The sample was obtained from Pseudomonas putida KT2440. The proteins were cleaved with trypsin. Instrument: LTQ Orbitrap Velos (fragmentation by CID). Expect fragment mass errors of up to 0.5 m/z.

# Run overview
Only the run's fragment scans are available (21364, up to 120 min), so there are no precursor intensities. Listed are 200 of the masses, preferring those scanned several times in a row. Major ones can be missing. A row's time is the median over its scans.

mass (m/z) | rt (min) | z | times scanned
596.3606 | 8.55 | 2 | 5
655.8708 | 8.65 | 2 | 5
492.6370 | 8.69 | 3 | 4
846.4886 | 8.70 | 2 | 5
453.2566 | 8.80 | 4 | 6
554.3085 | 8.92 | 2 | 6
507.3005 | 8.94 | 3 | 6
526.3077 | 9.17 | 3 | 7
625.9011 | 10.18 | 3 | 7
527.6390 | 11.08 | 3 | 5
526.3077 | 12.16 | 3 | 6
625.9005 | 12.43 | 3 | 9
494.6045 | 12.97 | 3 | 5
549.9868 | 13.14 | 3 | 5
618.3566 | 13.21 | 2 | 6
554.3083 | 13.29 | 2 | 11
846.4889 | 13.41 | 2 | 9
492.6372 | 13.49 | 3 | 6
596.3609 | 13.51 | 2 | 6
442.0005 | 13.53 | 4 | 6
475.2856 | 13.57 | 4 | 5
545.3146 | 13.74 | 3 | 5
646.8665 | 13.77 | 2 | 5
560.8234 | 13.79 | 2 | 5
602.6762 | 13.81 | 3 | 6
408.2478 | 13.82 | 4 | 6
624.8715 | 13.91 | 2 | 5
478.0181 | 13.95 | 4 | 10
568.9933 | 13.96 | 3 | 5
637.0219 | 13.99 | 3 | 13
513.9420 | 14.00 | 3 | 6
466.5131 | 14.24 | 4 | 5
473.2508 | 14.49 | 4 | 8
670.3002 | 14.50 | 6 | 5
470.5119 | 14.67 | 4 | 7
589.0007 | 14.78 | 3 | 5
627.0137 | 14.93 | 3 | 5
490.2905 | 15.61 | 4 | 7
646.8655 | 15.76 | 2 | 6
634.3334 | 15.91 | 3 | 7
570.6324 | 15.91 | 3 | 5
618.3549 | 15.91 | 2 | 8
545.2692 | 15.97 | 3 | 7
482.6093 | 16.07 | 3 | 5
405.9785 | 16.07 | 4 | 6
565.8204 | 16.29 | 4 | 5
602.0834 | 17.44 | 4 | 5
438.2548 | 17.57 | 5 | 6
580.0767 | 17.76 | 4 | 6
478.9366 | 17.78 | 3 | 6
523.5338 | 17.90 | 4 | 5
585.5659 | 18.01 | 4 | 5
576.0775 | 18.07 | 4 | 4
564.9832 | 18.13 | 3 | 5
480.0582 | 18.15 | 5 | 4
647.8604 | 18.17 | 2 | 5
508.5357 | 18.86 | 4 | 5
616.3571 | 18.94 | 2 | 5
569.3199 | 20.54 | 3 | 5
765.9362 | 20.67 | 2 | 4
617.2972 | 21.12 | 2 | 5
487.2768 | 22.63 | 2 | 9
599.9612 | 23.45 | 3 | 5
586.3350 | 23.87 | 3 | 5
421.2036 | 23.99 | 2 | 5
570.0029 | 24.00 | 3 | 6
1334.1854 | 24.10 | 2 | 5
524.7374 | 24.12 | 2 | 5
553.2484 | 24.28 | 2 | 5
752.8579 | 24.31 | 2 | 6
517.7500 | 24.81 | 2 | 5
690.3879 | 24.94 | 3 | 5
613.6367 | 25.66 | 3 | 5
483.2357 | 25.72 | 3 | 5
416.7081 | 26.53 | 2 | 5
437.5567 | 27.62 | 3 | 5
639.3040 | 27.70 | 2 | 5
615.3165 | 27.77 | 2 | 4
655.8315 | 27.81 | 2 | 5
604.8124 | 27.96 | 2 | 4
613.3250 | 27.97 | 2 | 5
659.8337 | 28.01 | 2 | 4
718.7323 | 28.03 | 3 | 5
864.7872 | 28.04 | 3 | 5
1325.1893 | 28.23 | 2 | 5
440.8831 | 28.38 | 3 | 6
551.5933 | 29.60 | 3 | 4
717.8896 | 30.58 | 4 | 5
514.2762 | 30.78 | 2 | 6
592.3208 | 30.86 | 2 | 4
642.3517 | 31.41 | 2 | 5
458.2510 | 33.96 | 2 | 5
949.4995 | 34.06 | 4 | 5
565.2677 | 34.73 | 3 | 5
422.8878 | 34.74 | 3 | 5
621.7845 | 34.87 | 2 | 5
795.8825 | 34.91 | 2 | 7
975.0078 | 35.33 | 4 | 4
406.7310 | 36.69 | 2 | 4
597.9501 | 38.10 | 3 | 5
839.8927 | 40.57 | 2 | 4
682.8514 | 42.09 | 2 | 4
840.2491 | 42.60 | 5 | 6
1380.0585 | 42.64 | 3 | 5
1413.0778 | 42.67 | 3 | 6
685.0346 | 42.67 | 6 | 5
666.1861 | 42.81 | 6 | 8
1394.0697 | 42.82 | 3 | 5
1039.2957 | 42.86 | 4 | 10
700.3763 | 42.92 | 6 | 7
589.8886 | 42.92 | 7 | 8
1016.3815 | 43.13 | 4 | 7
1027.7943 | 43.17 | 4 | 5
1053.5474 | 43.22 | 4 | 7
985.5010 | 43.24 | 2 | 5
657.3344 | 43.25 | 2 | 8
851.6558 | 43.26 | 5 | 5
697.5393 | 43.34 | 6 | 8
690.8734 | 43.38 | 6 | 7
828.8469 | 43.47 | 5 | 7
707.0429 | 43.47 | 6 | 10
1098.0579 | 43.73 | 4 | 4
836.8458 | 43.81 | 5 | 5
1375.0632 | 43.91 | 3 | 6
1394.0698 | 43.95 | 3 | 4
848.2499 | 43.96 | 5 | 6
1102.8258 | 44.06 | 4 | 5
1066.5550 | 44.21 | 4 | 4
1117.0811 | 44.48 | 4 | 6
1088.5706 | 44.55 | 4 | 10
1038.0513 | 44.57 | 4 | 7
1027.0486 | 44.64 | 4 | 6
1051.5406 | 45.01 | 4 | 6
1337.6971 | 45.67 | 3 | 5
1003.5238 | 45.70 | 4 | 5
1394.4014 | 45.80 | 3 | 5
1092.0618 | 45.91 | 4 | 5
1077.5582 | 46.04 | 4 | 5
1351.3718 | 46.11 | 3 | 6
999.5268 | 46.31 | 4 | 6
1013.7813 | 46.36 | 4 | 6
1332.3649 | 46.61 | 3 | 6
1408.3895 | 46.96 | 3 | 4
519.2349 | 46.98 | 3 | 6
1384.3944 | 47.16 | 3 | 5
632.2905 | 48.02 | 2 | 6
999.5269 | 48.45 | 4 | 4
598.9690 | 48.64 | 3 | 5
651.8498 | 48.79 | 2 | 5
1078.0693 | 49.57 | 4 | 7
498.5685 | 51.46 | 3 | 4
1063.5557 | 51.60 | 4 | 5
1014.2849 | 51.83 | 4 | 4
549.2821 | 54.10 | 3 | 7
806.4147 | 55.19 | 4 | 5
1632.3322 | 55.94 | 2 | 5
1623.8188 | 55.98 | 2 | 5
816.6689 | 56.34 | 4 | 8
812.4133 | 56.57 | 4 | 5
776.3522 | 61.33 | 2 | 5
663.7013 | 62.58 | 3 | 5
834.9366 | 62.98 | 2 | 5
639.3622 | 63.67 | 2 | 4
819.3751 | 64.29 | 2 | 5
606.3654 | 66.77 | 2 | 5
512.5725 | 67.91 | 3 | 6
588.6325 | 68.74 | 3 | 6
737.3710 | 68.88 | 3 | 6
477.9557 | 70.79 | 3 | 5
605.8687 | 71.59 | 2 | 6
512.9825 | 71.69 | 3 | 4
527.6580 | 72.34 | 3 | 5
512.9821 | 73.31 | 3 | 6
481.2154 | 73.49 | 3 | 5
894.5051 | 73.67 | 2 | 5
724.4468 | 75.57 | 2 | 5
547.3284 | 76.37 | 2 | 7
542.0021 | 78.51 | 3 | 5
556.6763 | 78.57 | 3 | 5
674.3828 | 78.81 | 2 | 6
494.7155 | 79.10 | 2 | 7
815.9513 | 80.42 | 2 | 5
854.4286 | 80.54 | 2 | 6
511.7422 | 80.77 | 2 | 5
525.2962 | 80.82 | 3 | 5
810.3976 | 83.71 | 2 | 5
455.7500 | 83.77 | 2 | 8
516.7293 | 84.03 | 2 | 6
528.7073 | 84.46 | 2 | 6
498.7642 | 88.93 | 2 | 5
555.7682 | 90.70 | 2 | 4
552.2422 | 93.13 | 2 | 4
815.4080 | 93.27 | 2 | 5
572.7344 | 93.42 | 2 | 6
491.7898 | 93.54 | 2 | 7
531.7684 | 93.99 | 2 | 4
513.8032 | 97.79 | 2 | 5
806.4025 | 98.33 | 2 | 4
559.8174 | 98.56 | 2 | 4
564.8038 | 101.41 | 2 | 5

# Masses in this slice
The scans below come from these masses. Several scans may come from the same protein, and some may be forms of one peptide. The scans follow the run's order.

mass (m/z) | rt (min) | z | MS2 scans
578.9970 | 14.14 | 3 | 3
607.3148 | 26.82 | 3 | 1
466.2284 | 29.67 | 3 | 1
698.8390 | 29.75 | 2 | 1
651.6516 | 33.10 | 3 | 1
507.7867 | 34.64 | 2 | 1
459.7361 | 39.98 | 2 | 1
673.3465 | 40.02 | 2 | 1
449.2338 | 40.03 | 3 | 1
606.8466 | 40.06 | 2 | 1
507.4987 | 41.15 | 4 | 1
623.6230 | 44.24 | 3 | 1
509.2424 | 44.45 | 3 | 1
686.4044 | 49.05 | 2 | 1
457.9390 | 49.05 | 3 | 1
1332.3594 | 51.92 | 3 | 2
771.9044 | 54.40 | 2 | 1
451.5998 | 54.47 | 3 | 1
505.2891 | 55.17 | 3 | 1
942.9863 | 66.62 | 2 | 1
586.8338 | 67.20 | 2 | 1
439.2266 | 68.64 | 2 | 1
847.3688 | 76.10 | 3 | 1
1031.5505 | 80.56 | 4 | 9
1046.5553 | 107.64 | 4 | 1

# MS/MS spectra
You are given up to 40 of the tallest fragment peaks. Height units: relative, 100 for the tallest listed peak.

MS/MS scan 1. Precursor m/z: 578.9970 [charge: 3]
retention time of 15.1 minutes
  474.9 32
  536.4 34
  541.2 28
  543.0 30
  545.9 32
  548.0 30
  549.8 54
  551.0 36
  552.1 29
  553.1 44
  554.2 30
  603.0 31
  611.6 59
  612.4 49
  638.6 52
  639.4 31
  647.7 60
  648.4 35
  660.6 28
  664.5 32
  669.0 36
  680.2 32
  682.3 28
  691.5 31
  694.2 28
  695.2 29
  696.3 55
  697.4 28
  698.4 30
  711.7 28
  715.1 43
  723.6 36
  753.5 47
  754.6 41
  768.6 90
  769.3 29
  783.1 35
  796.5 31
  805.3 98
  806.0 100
Marked peaks: none made
Call: no reliable match

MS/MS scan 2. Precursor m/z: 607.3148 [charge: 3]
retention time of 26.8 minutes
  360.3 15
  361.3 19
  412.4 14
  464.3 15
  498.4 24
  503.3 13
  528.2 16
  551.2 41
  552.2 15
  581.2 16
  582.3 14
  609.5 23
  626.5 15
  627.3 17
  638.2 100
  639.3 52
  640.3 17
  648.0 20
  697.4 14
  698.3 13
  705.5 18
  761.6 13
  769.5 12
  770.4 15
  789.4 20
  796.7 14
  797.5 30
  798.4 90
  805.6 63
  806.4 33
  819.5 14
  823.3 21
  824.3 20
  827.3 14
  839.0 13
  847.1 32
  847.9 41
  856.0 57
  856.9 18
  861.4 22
Marked peaks: none made
Call: no peptide assigned

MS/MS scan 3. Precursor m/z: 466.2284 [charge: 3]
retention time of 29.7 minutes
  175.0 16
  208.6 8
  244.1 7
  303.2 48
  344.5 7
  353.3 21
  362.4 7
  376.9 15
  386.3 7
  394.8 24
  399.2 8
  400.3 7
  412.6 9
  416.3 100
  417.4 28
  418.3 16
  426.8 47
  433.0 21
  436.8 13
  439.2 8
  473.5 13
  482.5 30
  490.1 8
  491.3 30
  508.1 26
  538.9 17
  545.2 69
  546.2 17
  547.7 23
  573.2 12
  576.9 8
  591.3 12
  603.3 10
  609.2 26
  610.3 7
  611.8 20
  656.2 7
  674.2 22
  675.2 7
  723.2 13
Marked peaks: 175.0 (y1 +R), 303.2 (y2 +Q), 416.3 (y3 +L), 208.6 (y3++), 545.2 (y4 +E), 674.2 (y5 +E), 394.8 (y6++ +N), 508.1 (b5), 609.2 (b6 +T), 723.2 (b7 +N), 362.4 (b7++), 426.8 (b8++ +E), 491.3 (b9++ +E), 547.7 (b10++ +L), 611.8 (b11++ +Q), 399.2 (y3-NH3), 656.2 (y5-H2O), 490.1 (b5-H2O), 353.3 (b7-H2O++), 417.4 (y3 isotope), 546.2 (y4 isotope), 610.3 (b6 isotope), 675.2 (y5 isotope)
Call: EHAGLTNEELQR
Posterior probability: 99%
Could also be: none found
Source protein: tRNA (cytidine/uridine-2'-O-)-methyltransferase TrmJ (trmJ, Q88PL1)

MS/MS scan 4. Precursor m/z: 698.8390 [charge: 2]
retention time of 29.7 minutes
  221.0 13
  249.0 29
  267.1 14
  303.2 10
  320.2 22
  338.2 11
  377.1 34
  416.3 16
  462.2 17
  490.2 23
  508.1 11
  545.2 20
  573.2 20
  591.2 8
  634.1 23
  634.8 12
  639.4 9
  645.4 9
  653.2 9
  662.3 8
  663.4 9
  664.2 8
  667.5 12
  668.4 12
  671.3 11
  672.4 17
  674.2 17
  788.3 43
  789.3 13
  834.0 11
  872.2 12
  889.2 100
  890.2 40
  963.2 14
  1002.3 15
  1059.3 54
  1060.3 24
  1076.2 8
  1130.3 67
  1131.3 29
Same neutral mass as scan 3, in a different charge state and at about the same time. Shared peaks include that scan's b5, y2, y3, y4 and y5.
Marked peaks: 303.2 (y2 +QR), 416.3 (y3 +L), 545.2 (y4 +E), 674.2 (y5 +E), 788.3 (y6 +N), 889.2 (y7 +T), 1002.3 (y8 +L), 1059.3 (y9 +G), 1130.3 (y10 +A), 634.1 (y11++ +H), 267.1 (b2 +EH), 338.2 (b3 +A), 508.1 (b5 +GL), 872.2 (y7-NH3), 249.0 (b2-H2O), 320.2 (b3-H2O), 377.1 (b4-H2O), 490.2 (b5-H2O), 591.2 (b6-H2O), 963.2 (b9-H2O), 1076.2 (b10-H2O), 789.3 (y6 isotope), 890.2 (y7 isotope), 1060.3 (y9 isotope), 1131.3 (y10 isotope)
Call: EHAGLTNEELQR
Posterior probability: 99%
Could also be: none found
Source protein: tRNA (cytidine/uridine-2'-O-)-methyltransferase TrmJ (trmJ, Q88PL1)

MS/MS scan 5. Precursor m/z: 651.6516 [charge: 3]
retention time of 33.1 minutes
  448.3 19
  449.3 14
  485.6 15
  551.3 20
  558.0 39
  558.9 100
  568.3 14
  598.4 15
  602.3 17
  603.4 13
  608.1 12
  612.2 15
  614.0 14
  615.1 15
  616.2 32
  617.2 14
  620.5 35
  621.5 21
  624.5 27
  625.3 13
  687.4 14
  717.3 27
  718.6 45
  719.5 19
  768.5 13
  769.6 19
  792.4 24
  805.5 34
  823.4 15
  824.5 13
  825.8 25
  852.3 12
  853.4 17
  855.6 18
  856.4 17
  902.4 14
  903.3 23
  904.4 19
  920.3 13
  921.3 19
Marked peaks: none made
Call: unknown

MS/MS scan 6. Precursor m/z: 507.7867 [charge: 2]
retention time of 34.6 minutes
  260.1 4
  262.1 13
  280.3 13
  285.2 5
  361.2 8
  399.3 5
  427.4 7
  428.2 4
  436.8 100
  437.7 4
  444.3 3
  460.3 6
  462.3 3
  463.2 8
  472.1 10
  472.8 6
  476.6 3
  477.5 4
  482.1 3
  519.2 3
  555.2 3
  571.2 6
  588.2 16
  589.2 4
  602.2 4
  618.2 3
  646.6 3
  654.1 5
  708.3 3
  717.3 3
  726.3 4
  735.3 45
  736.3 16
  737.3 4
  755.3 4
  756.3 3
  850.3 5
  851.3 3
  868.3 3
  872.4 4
Marked peaks: 260.1 (y2 +LK), 361.2 (y3 +T), 460.3 (y4 +V), 588.2 (y5 +Q), 735.3 (y6 +F), 872.4 (y7 +H), 436.8 (y7++), 472.1 (y8++ +A), 280.3 (b3 +AAH), 555.2 (b5 +FQ), 755.3 (b7 +VT), 868.3 (b8 +L), 571.2 (y5-NH3), 717.3 (y6-H2O), 463.2 (y8-H2O++), 262.1 (b3-H2O), 850.3 (b8-H2O), 589.2 (y5 isotope), 736.3 (y6 isotope)
Call: AAHFQVTLK
Posterior probability: 99%
Could also be: none found
Source protein: Dodecin flavoprotein (PP_0086, Q88RP3)

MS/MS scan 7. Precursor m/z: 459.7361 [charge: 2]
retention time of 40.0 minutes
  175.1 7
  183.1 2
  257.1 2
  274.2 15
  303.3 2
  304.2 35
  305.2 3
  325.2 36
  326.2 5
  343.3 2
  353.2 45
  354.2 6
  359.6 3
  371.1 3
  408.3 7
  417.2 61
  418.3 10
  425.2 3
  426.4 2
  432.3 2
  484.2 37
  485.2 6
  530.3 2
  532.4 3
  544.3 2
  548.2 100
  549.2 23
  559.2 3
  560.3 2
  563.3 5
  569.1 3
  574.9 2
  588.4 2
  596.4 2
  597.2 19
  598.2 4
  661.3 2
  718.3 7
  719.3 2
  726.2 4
Marked peaks: 175.1 (y1 +R), 304.2 (y2 +E), 417.2 (y3 +L), 548.2 (y4 +M), 661.3 (y5 +L), 371.1 (b4), 530.3 (y4-H2O), 353.2 (b4-H2O), 484.2 (b5-H2O), 597.2 (b6-H2O), 343.3 (a4), 354.2 (b4-H2O isotope), 418.3 (y3 isotope), 549.2 (y4 isotope), 598.2 (b6-H2O isotope)
Call: EAGLMLER
Posterior probability: 99%
Could also be: none found
Source protein: Urease accessory protein UreE (ureE, Q88J03)

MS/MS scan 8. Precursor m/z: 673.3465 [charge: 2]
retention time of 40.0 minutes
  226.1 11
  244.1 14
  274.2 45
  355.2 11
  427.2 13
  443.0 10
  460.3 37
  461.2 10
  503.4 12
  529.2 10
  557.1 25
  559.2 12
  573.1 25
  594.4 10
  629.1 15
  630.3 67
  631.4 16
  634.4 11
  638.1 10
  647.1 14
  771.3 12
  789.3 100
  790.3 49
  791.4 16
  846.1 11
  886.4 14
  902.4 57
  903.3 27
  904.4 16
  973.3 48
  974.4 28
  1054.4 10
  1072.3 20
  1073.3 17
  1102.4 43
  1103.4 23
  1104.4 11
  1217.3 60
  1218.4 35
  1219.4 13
Marked peaks: 274.2 (y2 +VR), 460.3 (y4 +GE), 573.1 (y5 +L), 789.3 (y7 +DT), 902.4 (y8 +L), 973.3 (y9 +A), 1102.4 (y10 +E), 1217.3 (y11 +D), 244.1 (b2 +KD), 557.1 (b5 +EAL), 886.4 (b8 +DTL), 1072.3 (b10 +GE), 771.3 (y7-H2O), 226.1 (b2-H2O), 355.2 (b3-H2O), 427.2 (b4-NH3), 1054.4 (b10-H2O), 529.2 (a5), 461.2 (y4 isotope), 790.3 (y7 isotope), 903.3 (y8 isotope), 974.4 (y9 isotope), 1073.3 (b10 isotope), 1103.4 (y10 isotope), 1218.4 (y11 isotope)
Call: KDEALDTLGEVR
Posterior probability: 99%
Could also be: none found
Source protein: Poly granule-associated protein (PP_5008, Q88D20)

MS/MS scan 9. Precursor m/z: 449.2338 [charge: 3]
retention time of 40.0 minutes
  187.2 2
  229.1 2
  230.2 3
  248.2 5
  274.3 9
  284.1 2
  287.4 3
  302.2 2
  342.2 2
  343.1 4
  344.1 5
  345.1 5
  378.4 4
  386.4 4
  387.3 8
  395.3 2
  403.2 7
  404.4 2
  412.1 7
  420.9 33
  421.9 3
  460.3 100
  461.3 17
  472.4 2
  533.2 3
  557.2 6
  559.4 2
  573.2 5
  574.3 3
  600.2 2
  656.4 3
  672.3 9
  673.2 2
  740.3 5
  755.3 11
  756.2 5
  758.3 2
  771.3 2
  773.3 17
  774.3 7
Same neutral mass as scan 8, at another charge and at about the same time. Shared peaks include that scan's b5, y2, y4 and y5.
Marked peaks: 274.3 (y2 +VR), 403.2 (y3 +E), 460.3 (y4 +G), 573.2 (y5 +L), 395.3 (y7++ +DT), 187.2 (b3++ +KDE), 557.2 (b5 +AL), 672.3 (b6 +D), 773.3 (b7 +T), 387.3 (b7++), 472.4 (b9++ +LG), 755.3 (b7-H2O), 345.1 (a3), 404.4 (y3 isotope), 461.3 (y4 isotope), 574.3 (y5 isotope), 673.2 (b6 isotope), 756.2 (b7-H2O isotope), 774.3 (b7 isotope)
Call: KDEALDTLGEVR
Posterior probability: 99%
Could also be: none found
Source protein: Poly granule-associated protein (PP_5008, Q88D20)

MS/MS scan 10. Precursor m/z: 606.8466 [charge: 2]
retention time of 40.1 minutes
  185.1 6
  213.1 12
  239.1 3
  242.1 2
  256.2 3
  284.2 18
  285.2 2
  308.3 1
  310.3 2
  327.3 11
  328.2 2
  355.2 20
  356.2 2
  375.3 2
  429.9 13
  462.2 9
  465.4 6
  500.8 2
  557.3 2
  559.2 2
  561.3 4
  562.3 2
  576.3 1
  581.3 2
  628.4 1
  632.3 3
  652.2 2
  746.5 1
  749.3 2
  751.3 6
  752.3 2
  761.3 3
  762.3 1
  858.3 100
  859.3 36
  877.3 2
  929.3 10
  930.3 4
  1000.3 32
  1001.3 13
Marked peaks: 462.2 (y4), 561.3 (y5 +V), 632.3 (y6 +A), 761.3 (y7 +E), 858.3 (y8 +P), 429.9 (y8++), 929.3 (y9 +A), 465.4 (y9++), 1000.3 (y10 +A), 500.8 (y10++), 557.3 (y11++ +L), 213.1 (b2 +VL), 284.2 (b3 +A), 355.2 (b4 +A), 652.2 (b7 +PEA), 751.3 (b8 +V), 185.1 (a2), 327.3 (a4), 356.2 (b4 isotope), 562.3 (y5 isotope), 752.3 (b8 isotope), 762.3 (y7 isotope), 859.3 (y8 isotope), 930.3 (y9 isotope), 1001.3 (y10 isotope)
Call: VLAAPEAVSTVR
Posterior probability: 99%
Could also be: none found
Source protein: Urease accessory protein UreE (ureE, Q88J03)

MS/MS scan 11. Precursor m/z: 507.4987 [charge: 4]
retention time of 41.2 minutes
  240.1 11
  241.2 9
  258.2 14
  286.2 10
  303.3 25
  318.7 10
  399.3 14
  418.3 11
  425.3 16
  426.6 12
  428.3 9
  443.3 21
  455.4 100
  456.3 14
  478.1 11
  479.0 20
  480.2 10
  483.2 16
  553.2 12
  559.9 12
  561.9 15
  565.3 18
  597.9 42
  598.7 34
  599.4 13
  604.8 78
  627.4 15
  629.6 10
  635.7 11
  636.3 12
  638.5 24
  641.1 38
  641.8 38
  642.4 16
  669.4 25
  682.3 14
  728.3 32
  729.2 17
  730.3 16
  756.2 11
Marked peaks: 418.3 (y3 +NER), 565.3 (y4 +F), 635.7 (y10++), 682.3 (b6-H2O or b12++)
Call: DFPALRGEAFEEVFNER picked at isotope +1
Posterior probability: 35%
Could also be: none found
Source protein: RING-type E3 ubiquitin transferase (Pput_3326, A5W5P2), if the peptide is right

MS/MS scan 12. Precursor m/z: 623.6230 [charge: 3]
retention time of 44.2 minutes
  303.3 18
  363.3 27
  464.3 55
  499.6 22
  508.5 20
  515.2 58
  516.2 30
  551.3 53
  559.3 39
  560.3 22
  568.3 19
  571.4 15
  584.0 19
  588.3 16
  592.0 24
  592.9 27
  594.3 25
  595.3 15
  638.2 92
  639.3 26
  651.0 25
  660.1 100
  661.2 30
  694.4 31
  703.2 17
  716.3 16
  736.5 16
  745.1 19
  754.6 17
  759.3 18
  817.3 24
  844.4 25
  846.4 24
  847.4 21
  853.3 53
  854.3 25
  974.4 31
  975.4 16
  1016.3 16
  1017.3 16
Marked peaks: none made
Call: not identified

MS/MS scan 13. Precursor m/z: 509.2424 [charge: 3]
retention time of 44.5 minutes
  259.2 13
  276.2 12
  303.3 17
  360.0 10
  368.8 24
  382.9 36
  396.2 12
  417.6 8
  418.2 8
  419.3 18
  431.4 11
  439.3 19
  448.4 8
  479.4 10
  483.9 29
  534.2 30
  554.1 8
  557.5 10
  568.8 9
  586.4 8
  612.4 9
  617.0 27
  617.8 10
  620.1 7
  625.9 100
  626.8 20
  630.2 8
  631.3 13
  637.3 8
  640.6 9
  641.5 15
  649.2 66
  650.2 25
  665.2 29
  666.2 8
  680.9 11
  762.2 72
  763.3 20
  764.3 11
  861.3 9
Marked peaks: 419.3 (y3 +MLR), 534.2 (y4 +D), 649.2 (y5 +D), 762.2 (y6 +L), 861.3 (y7 +V), 431.4 (y7++), 557.5 (y9++ +DH), 625.9 (y10++ +H), 417.6 (y10+++), 276.2 (b2 +FQ), 665.2 (b5 +HDH), 382.9 (b6++ +V), 439.3 (b7++ +L), 554.1 (b9++ +DD), 620.1 (b10++ +M), 650.2 (y5 isotope), 666.2 (b5 isotope), 763.3 (y6 isotope)
Call: FQHDHVLDDMLR
Posterior probability: 99%
Could also be: none found
Source protein: Urease accessory protein UreE (ureE, Q88J03)

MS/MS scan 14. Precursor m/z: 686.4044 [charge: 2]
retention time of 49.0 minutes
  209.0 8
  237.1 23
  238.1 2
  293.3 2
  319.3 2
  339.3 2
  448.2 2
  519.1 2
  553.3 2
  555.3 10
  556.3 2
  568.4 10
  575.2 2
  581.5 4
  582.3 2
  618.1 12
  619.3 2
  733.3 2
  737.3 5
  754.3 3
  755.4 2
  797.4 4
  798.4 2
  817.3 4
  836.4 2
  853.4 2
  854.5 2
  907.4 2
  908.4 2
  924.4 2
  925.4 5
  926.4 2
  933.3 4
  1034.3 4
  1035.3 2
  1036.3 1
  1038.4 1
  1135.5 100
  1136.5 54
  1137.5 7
Marked peaks: 555.3 (y5), 797.4 (y7 +IE), 925.4 (y8 +Q), 1135.5 (y10 +PL), 568.4 (y10++), 618.1 (y11++ +V), 237.1 (b2 +HV), 817.3 (b7), 209.0 (a2), 556.3 (y5 isotope), 926.4 (y8 isotope), 1136.5 (y10 isotope)
Call: HVPLQIEPGLLR
Posterior probability: 99%
Could also be: none found
Source protein: Urease accessory protein UreE (ureE, Q88J03)

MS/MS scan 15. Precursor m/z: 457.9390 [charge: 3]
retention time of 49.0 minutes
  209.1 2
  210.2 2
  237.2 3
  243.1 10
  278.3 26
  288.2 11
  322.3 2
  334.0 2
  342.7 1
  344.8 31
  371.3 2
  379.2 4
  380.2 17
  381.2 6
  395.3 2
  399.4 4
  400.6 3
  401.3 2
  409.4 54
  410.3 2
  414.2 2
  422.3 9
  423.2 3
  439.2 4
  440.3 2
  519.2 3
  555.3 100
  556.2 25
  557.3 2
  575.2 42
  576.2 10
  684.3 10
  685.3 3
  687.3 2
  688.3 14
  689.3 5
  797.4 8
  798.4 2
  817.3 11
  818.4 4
Same neutral mass as scan 14, at another charge and at about the same time. Shared peaks include that scan's b2, b7, y5 and y7.
Marked peaks: 555.3 (y5), 278.3 (y5++), 684.3 (y6 +E), 797.4 (y7 +I), 399.4 (y7++), 237.2 (b2 +HV), 575.2 (b5 +PLQ), 688.3 (b6 +I), 344.8 (b6++), 817.3 (b7 +E), 409.4 (b7++), 288.2 (b5++ or y2), 556.2 (y5 isotope), 576.2 (b5 isotope), 685.3 (y6 isotope), 689.3 (b6 isotope), 798.4 (y7 isotope), 818.4 (b7 isotope)
Call: HVPLQIEPGLLR
Posterior probability: 99%
Could also be: none found
Source protein: Urease accessory protein UreE (ureE, Q88J03)

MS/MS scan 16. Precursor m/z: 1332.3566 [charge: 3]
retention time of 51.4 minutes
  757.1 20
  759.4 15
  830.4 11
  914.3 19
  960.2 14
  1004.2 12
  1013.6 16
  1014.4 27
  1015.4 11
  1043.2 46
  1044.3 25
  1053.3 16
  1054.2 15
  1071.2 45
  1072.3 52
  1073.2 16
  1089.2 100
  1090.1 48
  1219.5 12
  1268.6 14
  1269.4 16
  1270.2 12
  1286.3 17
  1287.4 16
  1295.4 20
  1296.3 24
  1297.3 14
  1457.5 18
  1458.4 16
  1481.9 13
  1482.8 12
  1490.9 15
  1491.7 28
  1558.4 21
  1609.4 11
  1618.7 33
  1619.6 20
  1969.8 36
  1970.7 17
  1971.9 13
Marked peaks: none made
Call: no confident match

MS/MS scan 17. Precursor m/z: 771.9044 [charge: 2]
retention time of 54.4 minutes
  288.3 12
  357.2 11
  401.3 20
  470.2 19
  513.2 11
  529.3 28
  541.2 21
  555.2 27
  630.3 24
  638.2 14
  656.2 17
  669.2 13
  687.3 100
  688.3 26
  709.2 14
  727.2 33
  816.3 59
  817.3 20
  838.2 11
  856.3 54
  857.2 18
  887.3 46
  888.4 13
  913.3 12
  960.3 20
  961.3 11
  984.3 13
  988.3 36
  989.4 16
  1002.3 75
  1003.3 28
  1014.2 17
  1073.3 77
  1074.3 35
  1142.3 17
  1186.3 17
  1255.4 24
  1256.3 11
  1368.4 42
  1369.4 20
Marked peaks: 288.3 (y2 +IR), 401.3 (y3 +L), 529.3 (y4 +Q), 630.3 (y5 +T), 687.3 (y6 +G), 816.3 (y7 +E), 887.3 (y8 +A), 1002.3 (y9 +D), 1073.3 (y10 +A), 1186.3 (y11 +L), 357.2 (b4), 470.2 (b5 +L), 541.2 (b6 +A), 656.2 (b7 +D), 727.2 (b8 +A), 856.3 (b9 +E), 913.3 (b10 +G), 1014.2 (b11 +T), 1142.3 (b12 +Q), 1255.4 (b13 +L), 1368.4 (b14 +I), 669.2 (y6-H2O), 984.3 (y9-H2O), 638.2 (b7-H2O), 709.2 (b8-H2O), 838.2 (b9-H2O), 513.2 (a6), 688.3 (y6 isotope), 817.3 (y7 isotope), 857.2 (b9 isotope), 888.4 (y8 isotope), 1003.3 (y9 isotope), 1074.3 (y10 isotope), 1256.3 (b13 isotope), 1369.4 (b14 isotope)
Call: GGELLADAEGTQLIR
Posterior probability: 99%
Could also be: none found
Source protein: Urease accessory protein UreE (ureE, Q88J03)

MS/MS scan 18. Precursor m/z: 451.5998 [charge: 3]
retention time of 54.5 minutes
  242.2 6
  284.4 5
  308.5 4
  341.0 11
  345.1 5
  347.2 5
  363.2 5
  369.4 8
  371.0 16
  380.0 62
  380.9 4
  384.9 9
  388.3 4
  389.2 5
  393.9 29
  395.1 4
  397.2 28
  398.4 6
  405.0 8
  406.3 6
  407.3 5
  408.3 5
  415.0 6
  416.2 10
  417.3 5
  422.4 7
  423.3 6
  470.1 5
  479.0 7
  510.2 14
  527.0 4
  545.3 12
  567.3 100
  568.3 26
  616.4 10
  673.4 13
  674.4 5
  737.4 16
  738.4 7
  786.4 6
Marked peaks: 389.2 (y3 +IEK), 545.3 (y4 +R), 673.4 (y5 +Q), 786.4 (y6 +L), 393.9 (y6++), 567.3 (b6), 284.4 (b6++), 341.0 (b7++ +L), 384.9 (y6-H2O++), 568.3 (b6 isotope), 674.4 (y5 isotope)
Call: AVDPALLQRIEK
Posterior probability: 90%
Could also be: none found
Source protein: ImpA N-terminal domain-containing protein (PP_2626, Q88JM3)

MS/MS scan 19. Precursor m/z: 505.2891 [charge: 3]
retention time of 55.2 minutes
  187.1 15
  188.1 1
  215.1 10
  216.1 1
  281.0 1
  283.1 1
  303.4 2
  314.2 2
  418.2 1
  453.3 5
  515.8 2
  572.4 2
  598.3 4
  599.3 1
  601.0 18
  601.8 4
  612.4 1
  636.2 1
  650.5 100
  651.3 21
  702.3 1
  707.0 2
Marked peaks: 598.3 (y5), 515.8 (y9++), 601.0 (y11++ +GI), 650.5 (y12++ +V), 707.0 (y13++ +L), 215.1 (b2 +TL), 187.1 (a2), 599.3 (y5 isotope)
Call: TLVGIGFLDPEKPK
Posterior probability: 99%
Could also be: none found
Source protein: tRNA (cytidine/uridine-2'-O-)-methyltransferase TrmJ (trmJ, Q88PL1)

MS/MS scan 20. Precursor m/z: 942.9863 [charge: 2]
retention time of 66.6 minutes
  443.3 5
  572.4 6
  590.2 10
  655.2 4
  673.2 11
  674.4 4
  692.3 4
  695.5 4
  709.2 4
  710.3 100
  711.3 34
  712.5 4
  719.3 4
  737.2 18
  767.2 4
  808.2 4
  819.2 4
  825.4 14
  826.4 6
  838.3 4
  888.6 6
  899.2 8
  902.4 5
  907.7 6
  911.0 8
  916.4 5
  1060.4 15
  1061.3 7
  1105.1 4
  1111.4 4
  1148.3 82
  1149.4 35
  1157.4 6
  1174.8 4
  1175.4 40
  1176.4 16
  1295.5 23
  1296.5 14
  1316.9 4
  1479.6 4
Marked peaks: 710.3 (y6), 825.4 (y7 +D), 1148.3 (y10 +PLL), 1295.5 (y11 +M[Oxidation]), 1479.6 (y13 +AL), 590.2 (b5), 737.2 (b6 +M[Oxidation]), 1060.4 (b9 +PLL), 1175.4 (b10 +D), 692.3 (y6-H2O), 808.2 (y7-NH3), 719.3 (b6-H2O), 1157.4 (b10-H2O), 709.2 (a6), 711.3 (y6 isotope), 826.4 (y7 isotope), 1061.3 (b9 isotope), 1149.4 (y10 isotope), 1176.4 (b10 isotope), 1296.5 (y11 isotope)
Call: FEEALM[Oxidation]PLLDPPLEVR
Posterior probability: 90%
Could also be: none found
Source protein: Transcriptional regulator, TetR family (PP_5006, Q88D22)

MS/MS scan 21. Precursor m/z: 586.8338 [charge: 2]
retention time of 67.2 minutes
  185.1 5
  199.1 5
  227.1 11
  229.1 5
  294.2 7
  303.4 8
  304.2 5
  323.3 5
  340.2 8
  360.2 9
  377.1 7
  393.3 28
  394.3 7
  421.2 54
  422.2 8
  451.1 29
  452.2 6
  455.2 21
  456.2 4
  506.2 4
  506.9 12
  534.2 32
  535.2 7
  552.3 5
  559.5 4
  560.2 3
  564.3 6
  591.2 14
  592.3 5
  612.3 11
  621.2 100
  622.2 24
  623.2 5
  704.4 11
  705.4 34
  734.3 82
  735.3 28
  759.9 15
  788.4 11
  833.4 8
Marked peaks: 451.1 (y3 +FER), 564.3 (y4 +L), 621.2 (y5 +G), 734.3 (y6 +L), 833.4 (y7 +V), 227.1 (b2 +EP), 340.2 (b3 +L), 552.3 (b5 +VL), 421.2 (b4-H2O), 534.2 (b5-H2O), 591.2 (b6-H2O), 704.4 (b7-H2O), 199.1 (a2), 422.2 (b4-H2O isotope), 452.2 (y3 isotope), 535.2 (b5-H2O isotope), 622.2 (y5 isotope), 735.3 (y6 isotope)
Call: EPLVLGLFER
Posterior probability: 99%
Could also be: none found
Source protein: Transcriptional regulator, TetR family (PP_5006, Q88D22)

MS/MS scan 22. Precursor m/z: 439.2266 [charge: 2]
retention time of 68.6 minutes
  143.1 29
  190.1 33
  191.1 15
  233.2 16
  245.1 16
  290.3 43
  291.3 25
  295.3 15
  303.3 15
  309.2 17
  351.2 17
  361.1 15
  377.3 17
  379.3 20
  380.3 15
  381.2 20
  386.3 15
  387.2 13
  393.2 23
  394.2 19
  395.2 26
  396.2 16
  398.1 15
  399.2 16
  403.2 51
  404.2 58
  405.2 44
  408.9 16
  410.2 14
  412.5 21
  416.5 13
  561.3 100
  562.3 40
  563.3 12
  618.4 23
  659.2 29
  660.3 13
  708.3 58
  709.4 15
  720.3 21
Marked peaks: none made
Call: unidentified

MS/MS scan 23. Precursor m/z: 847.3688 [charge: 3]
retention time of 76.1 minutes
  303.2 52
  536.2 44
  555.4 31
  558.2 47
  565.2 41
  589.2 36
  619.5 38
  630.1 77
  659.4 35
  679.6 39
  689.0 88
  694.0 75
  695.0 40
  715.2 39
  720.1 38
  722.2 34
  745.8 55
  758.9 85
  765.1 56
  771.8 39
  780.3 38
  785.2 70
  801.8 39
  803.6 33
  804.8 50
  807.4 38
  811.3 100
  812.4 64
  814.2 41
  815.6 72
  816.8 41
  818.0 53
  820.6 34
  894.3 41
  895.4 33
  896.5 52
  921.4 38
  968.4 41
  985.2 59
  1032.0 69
Marked peaks: none made
Call: unknown

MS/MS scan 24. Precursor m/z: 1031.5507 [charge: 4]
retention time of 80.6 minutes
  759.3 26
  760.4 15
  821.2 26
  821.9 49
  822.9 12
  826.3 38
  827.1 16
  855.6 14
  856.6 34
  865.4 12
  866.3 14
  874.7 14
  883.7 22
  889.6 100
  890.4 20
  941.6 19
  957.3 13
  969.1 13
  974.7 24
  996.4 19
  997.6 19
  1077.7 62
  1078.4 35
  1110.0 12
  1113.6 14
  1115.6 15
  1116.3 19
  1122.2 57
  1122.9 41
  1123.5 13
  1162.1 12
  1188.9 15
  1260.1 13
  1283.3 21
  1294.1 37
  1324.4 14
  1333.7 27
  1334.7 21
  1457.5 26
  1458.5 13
Marked peaks: none made
Call: no confident match

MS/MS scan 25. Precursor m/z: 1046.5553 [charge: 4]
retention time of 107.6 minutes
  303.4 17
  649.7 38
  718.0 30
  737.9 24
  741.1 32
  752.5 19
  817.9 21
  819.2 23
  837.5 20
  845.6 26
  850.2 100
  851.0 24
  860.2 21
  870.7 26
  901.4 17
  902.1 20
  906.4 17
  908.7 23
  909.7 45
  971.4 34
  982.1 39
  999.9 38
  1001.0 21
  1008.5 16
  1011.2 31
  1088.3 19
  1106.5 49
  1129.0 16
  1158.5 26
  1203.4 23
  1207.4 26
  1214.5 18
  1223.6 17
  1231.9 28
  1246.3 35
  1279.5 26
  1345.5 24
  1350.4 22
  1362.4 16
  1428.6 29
Marked peaks: none made
Call: unidentified

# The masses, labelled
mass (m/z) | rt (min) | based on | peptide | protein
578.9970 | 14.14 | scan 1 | unassigned | -
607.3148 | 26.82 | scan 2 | unassigned | -
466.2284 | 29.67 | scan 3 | EHAGLTNEELQR | trmJ
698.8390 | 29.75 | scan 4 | EHAGLTNEELQR | trmJ
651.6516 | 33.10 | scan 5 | unassigned | -
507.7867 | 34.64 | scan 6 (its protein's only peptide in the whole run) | AAHFQVTLK | Dodecin flavoprotein (Q88RP3) (rests on one peptide)
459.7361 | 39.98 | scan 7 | EAGLMLER | ureE
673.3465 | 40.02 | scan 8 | KDEALDTLGEVR | Poly granule-associated protein (Q88D20)
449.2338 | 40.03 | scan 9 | KDEALDTLGEVR | Poly granule-associated protein (Q88D20)
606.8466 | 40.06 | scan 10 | VLAAPEAVSTVR | ureE
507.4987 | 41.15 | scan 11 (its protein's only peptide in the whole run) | DFPALRGEAFEEVFNER picked at isotope +1 (only a guess) | RING-type E3 ubiquitin transferase (A5W5P2), if the peptide is right (rests on one peptide)
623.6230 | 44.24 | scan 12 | unassigned | -
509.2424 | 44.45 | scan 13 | FQHDHVLDDMLR | ureE
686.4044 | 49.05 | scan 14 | HVPLQIEPGLLR | ureE
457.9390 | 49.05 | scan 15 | HVPLQIEPGLLR | ureE
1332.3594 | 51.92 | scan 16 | unassigned | -
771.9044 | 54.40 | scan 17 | GGELLADAEGTQLIR | ureE
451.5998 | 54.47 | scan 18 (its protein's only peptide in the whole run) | AVDPALLQRIEK | ImpA N-terminal domain-containing protein (Q88JM3) (rests on one peptide)
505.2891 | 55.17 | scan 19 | TLVGIGFLDPEKPK | trmJ
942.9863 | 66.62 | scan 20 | FEEALM[Oxidation]PLLDPPLEVR | Transcriptional regulator, TetR family (Q88D22)
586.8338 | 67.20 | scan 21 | EPLVLGLFER | Transcriptional regulator, TetR family (Q88D22)
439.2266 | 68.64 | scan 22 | unassigned | -
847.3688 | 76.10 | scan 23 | unassigned | -
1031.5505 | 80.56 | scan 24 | unassigned | -
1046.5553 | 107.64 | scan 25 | unassigned | -

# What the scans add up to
- Scans 3, 4 and 19: 2 peptides of tRNA (cytidine/uridine-2'-O-)-methyltransferase TrmJ (trmJ, Q88PL1). These scans cover residues 117-128 and 195-208 of its 251 residues.
- Scans 7, 10, 13, 14, 15 and 17: 5 peptides of Urease accessory protein UreE (ureE, Q88J03). These scans cover residues 41-48, 54-80 and 98-121 of its 167 residues.
- Scans 20 and 21: 2 peptides of Transcriptional regulator, TetR family (PP_5006, Q88D22). These scans cover residues 47-72 of its 204 residues.